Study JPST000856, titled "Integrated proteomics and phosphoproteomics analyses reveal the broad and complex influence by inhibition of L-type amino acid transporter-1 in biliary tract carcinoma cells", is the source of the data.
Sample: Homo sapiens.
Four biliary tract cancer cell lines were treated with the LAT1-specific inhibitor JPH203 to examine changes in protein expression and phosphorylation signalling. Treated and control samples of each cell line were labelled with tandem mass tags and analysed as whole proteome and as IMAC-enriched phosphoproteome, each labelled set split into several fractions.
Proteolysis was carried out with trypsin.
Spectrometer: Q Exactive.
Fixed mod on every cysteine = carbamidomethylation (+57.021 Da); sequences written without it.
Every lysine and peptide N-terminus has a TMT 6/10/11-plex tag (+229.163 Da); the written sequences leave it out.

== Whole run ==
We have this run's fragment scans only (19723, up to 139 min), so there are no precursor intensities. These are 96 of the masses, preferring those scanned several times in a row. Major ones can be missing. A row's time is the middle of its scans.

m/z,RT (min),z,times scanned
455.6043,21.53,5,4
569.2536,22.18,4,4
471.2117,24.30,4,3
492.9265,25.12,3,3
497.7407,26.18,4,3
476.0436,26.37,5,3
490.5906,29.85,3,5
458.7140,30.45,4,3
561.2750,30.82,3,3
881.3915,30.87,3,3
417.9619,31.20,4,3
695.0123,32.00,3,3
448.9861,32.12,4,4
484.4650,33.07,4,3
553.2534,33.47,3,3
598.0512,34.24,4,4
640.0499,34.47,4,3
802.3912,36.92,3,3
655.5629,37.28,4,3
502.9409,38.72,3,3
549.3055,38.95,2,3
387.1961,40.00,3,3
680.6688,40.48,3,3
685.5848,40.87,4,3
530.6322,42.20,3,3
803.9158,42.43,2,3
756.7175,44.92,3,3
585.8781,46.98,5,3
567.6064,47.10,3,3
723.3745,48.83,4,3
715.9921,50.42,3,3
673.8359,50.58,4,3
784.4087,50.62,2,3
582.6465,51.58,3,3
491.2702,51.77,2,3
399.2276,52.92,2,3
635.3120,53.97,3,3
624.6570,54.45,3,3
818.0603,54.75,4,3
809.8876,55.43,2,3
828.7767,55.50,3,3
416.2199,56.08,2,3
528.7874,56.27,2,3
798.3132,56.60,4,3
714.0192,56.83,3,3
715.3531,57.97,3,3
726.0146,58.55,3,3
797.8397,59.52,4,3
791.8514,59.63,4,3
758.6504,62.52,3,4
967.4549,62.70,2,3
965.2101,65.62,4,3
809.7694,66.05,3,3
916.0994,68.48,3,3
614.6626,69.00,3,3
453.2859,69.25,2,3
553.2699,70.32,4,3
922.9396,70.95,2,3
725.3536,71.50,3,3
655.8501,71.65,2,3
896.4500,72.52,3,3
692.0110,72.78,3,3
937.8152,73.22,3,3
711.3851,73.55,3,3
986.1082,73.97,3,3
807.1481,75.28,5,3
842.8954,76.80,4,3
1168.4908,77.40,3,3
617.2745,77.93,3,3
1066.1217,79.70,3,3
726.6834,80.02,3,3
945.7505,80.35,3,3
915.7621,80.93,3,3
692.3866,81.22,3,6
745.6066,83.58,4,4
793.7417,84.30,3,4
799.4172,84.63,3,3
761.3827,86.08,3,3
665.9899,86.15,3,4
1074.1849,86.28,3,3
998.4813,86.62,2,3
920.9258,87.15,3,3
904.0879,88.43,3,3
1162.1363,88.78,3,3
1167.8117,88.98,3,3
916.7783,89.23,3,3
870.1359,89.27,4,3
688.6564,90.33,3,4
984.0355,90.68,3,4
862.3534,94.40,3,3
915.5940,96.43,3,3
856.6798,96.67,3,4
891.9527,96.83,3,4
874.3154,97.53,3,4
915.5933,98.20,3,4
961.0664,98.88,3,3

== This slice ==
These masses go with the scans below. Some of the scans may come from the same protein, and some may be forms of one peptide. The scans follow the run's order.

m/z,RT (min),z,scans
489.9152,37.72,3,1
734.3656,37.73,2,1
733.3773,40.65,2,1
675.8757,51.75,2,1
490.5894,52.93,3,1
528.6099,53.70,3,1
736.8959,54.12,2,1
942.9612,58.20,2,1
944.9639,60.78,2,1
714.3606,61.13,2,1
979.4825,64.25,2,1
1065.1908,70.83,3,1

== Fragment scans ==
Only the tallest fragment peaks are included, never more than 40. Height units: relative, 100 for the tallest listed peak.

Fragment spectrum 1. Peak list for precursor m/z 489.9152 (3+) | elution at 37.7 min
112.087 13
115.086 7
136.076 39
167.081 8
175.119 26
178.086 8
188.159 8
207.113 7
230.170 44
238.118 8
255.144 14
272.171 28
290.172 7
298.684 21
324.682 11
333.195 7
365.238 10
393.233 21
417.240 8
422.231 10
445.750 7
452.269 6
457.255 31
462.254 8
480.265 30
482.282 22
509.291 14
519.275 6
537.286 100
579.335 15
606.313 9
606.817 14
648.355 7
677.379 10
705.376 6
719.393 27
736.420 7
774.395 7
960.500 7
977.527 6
Sequences that fit:
1. YSGPAS(ph)PARPR, probability 0.99
Source protein: ATPase family AAA domain-containing protein 2 (ATAD2, Q6PL18)
Annotated peaks: 175.119: y_1, 272.171: y_2, 298.684: y_5^2, 393.233: b_1, 480.265: b_2, 537.286: b_3, 705.376: b_5, 255.144: y_2-NH3, 482.282: y_4-NH3, 579.335: y_5-NH3, 290.172: y_5-NH3^2, 333.195: y_6-H3PO4^2, 736.420: y_7-H3PO4, 417.240: y_8-H3PO4^2, 445.750: y_9-H3PO4^2, 977.527: y_10-H3PO4, 462.254: b_2-H2O, 519.275: b_3-H2O, 774.395: b_6-H3PO4, 365.238: a_1, 452.269: a_2, 509.291: a_3, 677.379: a_5, 457.255: precursor-H3PO4^3, 112.087: imm(R-NH3), 136.076: imm(Y), 230.170: cleaved tag

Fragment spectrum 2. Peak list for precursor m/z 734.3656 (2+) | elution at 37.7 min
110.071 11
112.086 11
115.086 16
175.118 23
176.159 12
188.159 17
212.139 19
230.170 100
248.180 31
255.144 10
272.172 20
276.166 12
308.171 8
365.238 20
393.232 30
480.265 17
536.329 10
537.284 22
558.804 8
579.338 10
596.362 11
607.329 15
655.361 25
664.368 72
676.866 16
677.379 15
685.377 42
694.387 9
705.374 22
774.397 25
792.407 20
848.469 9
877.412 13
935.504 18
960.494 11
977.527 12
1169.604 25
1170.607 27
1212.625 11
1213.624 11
Same neutral mass as scan 1, in a different charge state and at about the same time. The peaks in common include that scan's b_1, b_2, b_3, b_5, y_1 and y_2.
Sequences that fit:
1. YSGPAS(ph)PARPR, probability 0.99
Source protein: ATPase family AAA domain-containing protein 2 (ATAD2, Q6PL18)
Annotated peaks: 175.118: y_1, 272.172: y_2, 596.362: y_5, 393.232: b_1, 480.265: b_2, 537.284: b_3, 705.374: b_5, 255.144: y_2-NH3, 579.338: y_5-NH3, 977.527: y_10-H3PO4, 774.397: b_6-H3PO4, 365.238: a_1, 677.379: a_5, 685.377: precursor-H3PO4^2, 112.086: imm(R-NH3), 230.170: cleaved tag

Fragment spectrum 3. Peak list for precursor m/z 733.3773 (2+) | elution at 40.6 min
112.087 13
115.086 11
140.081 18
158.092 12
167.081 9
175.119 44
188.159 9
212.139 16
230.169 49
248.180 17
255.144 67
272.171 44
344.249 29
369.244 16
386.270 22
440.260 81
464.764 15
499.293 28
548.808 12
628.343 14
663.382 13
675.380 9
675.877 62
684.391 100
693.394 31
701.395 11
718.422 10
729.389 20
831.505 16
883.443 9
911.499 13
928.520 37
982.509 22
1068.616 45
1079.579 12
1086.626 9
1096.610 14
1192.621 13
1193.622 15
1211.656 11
Sequences that fit:
1. RVCTIS(ph)PAPR, probability 0.75
2. RVCT(ph)ISPAPR, probability 0.10
Source protein: Protein CBFA2T2 (CBFA2T2, O43439)
Annotated peaks (first sequence): 175.119: y_1, 272.171: y_2, 440.260: y_4, 386.270: b_1, 158.092: y_1-NH3, 255.144: y_2-NH3, 883.443: y_8-H3PO4, 982.509: y_9-H3PO4, 628.343: b_3-NH3, 729.389: b_4-NH3, 928.520: b_6-H3PO4, 464.764: b_6-H3PO4^2, 1096.610: b_8-H3PO4, 548.808: b_8-H3PO4^2, 684.391: precursor-H3PO4^2, 112.087: imm(R-NH3), 230.169: cleaved tag

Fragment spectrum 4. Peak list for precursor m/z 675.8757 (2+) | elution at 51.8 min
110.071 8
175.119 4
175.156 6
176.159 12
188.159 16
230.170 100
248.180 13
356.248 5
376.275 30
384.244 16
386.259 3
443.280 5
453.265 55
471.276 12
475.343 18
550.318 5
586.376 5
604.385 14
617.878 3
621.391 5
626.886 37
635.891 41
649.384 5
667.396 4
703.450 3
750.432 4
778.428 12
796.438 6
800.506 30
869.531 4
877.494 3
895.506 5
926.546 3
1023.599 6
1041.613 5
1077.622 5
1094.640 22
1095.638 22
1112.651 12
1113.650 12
Sequences that fit:
1. PGS(ph)PVEVK, probability 0.99
Source protein: Protein CBFA2T2 (CBFA2T2, O43439)
Annotated peaks: 376.275: y_1, 475.343: y_2, 604.385: y_3, 703.450: y_4, 800.506: y_5, 384.244: b_2, 586.376: y_3-H2O, 869.531: y_6-H3PO4, 926.546: y_7-H3PO4, 453.265: b_3-H3PO4, 550.318: b_4-H3PO4, 649.384: b_5-H3PO4, 778.428: b_6-H3PO4, 877.494: b_7-H3PO4, 356.248: a_2, 626.886: precursor-H3PO4^2, 230.170: cleaved tag

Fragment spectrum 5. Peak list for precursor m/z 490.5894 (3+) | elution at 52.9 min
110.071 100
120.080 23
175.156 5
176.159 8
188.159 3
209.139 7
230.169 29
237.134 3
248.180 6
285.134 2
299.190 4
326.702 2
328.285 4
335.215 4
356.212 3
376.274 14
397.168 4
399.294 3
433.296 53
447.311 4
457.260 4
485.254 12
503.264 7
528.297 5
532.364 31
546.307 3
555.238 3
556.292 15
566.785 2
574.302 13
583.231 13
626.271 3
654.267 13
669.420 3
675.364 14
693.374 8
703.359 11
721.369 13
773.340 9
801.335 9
Sequences that fit:
1. S(ph)GEAFHVGK, probability 0.99
Source protein: Alpha-2-HS-glycoprotein (AHSG, P12763, Bos taurus), a common contaminant
Annotated peaks: 376.274: y_1, 433.296: y_2, 532.364: y_3, 669.420: y_4, 335.215: y_4^2, 397.168: b_1, 583.231: b_3, 654.267: b_4, 801.335: b_5, 326.702: y_4-NH3^2, 528.297: y_8-H2O^2, 356.212: b_2-H3PO4, 485.254: b_3-H3PO4, 556.292: b_4-H3PO4, 703.359: b_5-H3PO4, 555.238: a_3, 626.271: a_4, 773.340: a_5, 209.139: internal HV-CO, 237.134: internal HV, 285.134: internal FH, 110.071: imm(H), 120.080: imm(F), 230.169: cleaved tag

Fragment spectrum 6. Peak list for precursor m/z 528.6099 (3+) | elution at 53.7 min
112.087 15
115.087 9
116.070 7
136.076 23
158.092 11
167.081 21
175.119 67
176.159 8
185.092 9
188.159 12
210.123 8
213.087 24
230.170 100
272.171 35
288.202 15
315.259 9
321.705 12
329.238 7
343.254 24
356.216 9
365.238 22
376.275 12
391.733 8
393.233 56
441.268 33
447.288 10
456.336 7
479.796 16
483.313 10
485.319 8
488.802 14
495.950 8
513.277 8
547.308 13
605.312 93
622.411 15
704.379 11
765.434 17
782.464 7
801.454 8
Sequences that fit:
1. YPDVAS(ph)PTLRR, probability 0.95
Source protein: Neuron navigator 2 (NAV2, Q8IVL1)
Annotated peaks: 175.119: y_1, 321.705: y_5^2, 393.233: b_1, 605.312: b_3, 704.379: b_4, 158.092: y_1-NH3, 356.216: y_6-H3PO4^2, 782.464: y_7-H3PO4, 391.733: y_7-H3PO4^2, 441.268: y_8-H3PO4^2, 547.308: y_10-H3PO4^2, 365.238: a_1, 495.950: precursor-H3PO4^3, 185.092: internal PD-CO, 213.087: internal PD, 112.087: imm(R-NH3), 136.076: imm(Y), 230.170: cleaved tag

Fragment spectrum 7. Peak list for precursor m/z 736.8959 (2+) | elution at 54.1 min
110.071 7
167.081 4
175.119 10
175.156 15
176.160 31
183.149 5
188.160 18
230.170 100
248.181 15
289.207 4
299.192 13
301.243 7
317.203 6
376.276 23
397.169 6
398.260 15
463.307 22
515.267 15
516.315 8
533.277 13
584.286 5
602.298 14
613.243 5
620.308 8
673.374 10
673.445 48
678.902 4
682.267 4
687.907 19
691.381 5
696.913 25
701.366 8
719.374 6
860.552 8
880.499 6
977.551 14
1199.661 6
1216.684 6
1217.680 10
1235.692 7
Sequences that fit:
1. S(ph)TDSVPISK with an M+1 precursor, probability 0.75
2. ST(ph)DSVPISK with an M+1 precursor, probability 0.15
Source protein: Transforming acidic coiled-coil-containing protein 2 (TACC2, O95359)
Annotated peaks (first sequence): 376.276: y_1, 463.307: y_2, 673.445: y_4, 397.169: b_1, 613.243: b_3, 515.267: b_3-H3PO4, 602.298: b_4-H3PO4, 682.267: b_4-H2O, 701.366: b_5-H3PO4, 230.170: cleaved tag

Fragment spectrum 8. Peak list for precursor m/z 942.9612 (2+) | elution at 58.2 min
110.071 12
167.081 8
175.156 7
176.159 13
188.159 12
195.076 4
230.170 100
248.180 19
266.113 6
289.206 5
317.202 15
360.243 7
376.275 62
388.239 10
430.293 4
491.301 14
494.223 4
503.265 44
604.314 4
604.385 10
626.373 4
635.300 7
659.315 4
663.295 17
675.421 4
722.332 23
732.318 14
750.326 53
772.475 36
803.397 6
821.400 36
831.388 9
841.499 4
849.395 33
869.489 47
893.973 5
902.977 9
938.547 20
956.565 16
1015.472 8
Sequences that fit:
1. SADCSVPS(ph)PALDK, probability 0.99
Source protein: Protein CBFA2T2 (CBFA2T2, O43439)
Annotated peaks: 376.275: y_1, 491.301: y_2, 604.385: y_3, 675.421: y_4, 772.475: y_5, 317.202: b_1, 388.239: b_2, 503.265: b_3, 663.295: b_4, 750.326: b_5, 849.395: b_6, 841.499: y_6-H3PO4, 938.547: y_7-H3PO4, 732.318: b_5-H2O, 831.388: b_6-H2O, 1015.472: b_8-H3PO4, 289.206: a_1, 360.243: a_2, 635.300: a_4, 722.332: a_5, 821.400: a_6, 893.973: precursor-H3PO4^2, 230.170: cleaved tag

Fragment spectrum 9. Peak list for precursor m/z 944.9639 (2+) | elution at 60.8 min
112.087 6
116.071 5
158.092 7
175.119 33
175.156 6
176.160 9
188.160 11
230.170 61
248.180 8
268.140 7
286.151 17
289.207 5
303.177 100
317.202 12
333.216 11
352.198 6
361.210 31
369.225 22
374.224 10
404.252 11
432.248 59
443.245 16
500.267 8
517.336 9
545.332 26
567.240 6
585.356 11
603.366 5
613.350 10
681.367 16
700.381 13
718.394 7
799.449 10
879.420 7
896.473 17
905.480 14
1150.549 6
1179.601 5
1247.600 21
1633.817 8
Sequences that fit:
1. SGS(ph)GISVISSTSVDQR, probability 0.95
Source protein: Intersectin-1 (ITSN1, Q15811)
Annotated peaks: 175.119: y_1, 303.177: y_2, 879.420: y_8, 317.202: b_1, 374.224: b_2, 158.092: y_1-NH3, 286.151: y_2-NH3, 443.245: b_3-H3PO4, 500.267: b_4-H3PO4, 613.350: b_5-H3PO4, 700.381: b_6-H3PO4, 799.449: b_7-H3PO4, 289.207: a_1, 112.087: imm(R-NH3), 230.170: cleaved tag

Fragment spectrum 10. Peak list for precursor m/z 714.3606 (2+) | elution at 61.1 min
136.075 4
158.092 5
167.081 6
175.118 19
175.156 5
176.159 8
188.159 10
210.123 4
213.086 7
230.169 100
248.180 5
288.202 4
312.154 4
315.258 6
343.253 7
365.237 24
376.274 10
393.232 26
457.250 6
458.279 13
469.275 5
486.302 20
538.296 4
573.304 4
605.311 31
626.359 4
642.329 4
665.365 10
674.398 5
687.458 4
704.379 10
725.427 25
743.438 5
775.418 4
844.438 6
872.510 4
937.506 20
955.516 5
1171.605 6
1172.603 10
Against scan 6, this peptide measures about 156.10 Da lighter. Shared peaks include that scan's b_1, b_3, b_4 and y_1.
Sequences that fit:
1. YPDVAS(ph)PTLR, probability 0.99
Source protein: Neuron navigator 2 (NAV2, Q8IVL1)
Annotated peaks: 175.118: y_1, 288.202: y_2, 486.302: y_4, 393.232: b_1, 605.311: b_3, 704.379: b_4, 775.418: b_5, 158.092: y_1-NH3, 469.275: y_4-NH3, 626.359: y_6-H3PO4, 725.427: y_7-H3PO4, 937.506: y_9-H3PO4, 844.438: b_6-H3PO4, 365.237: a_1, 665.365: precursor-H3PO4^2, 213.086: internal PD, 312.154: internal PDV, 136.075: imm(Y), 230.169: cleaved tag

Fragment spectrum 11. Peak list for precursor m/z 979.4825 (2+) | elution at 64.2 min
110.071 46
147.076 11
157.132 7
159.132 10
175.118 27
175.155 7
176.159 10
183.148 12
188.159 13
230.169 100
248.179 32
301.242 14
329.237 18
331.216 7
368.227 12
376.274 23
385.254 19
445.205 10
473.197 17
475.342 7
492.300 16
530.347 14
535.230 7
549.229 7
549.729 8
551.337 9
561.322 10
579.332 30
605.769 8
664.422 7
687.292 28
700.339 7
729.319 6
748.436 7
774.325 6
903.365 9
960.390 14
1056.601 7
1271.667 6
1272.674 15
Sequences that fit:
1. Y(ph)VDSEGHLYTVPIR, probability 0.99
Source protein: Caveolin-1 (CAV1, Q03135)
Annotated peaks: 175.118: y_1, 385.254: y_3, 748.436: y_6, 1271.667: y_11, 473.197: b_1, 687.292: b_3, 774.325: b_4, 903.365: b_5, 960.390: b_6, 549.229: b_7^2, 605.769: b_8^2, 368.227: y_3-NH3, 445.205: a_1, 110.071: imm(H), 230.169: cleaved tag, 549.729: b_7^2 isotope

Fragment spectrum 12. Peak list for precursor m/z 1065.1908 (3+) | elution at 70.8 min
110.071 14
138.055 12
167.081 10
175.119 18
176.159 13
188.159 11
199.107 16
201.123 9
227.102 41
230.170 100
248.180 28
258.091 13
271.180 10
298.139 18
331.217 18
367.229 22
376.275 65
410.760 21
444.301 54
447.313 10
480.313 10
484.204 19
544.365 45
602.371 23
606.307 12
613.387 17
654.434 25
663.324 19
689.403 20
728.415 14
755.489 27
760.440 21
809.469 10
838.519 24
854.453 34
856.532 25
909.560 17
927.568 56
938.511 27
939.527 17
Sequences that fit:
1. TLPLTTAPEAGEVTPSDSGGQEDS(ph)PAK, probability 0.90
Source protein: Transforming acidic coiled-coil-containing protein 2 (TACC2, O95359)
Annotated peaks: 376.275: y_1, 447.313: y_2, 544.365: y_3, 331.217: b_1, 444.301: b_2, 654.434: b_4, 755.489: b_5, 856.532: b_6, 927.568: b_7, 613.387: y_4-H3PO4, 728.415: y_5-H3PO4, 838.519: b_6-H2O, 909.560: b_7-H2O, 199.107: internal TP, 201.123: internal VT, 227.102: internal PE, 298.139: internal APE, 484.204: internal PEAGE, 230.170: cleaved tag

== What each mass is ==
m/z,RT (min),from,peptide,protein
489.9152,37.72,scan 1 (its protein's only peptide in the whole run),YSGPAS(ph)PARPR,ATAD2 (rests on one peptide)
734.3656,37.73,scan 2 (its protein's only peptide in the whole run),YSGPAS(ph)PARPR,ATAD2 (rests on one peptide)
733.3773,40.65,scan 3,RVCTIS(ph)PAPR (site uncertain),CBFA2T2
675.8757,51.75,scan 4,PGS(ph)PVEVK,CBFA2T2
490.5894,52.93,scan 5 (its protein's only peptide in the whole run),S(ph)GEAFHVGK,"AHSG of Bos taurus, a contaminant (rests on one peptide)"
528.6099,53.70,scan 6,YPDVAS(ph)PTLRR,NAV2
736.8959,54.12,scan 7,S(ph)TDSVPISK with an M+1 precursor (site uncertain),TACC2
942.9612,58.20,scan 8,SADCSVPS(ph)PALDK,CBFA2T2
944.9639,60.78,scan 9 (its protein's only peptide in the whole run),SGS(ph)GISVISSTSVDQR,ITSN1 (rests on one peptide)
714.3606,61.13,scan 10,YPDVAS(ph)PTLR,NAV2
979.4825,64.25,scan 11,Y(ph)VDSEGHLYTVPIR,CAV1
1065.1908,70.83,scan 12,TLPLTTAPEAGEVTPSDSGGQEDS(ph)PAK,TACC2

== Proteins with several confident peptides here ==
- Scans 3, 4 and 8: 3 peptides of Protein CBFA2T2 (CBFA2T2, O43439). These scans cover residues 31-38, 259-268 and 570-582 of its 604 residues.
- Scans 6 and 10: 2 peptides of Neuron navigator 2 (NAV2, Q8IVL1). These scans cover residues 1314-1324 of its 2488 residues.
- Scans 7 and 12: 2 peptides of Transforming acidic coiled-coil-containing protein 2 (TACC2, O95359). These scans cover residues 2072-2080 and 2233-2259 of its 2948 residues.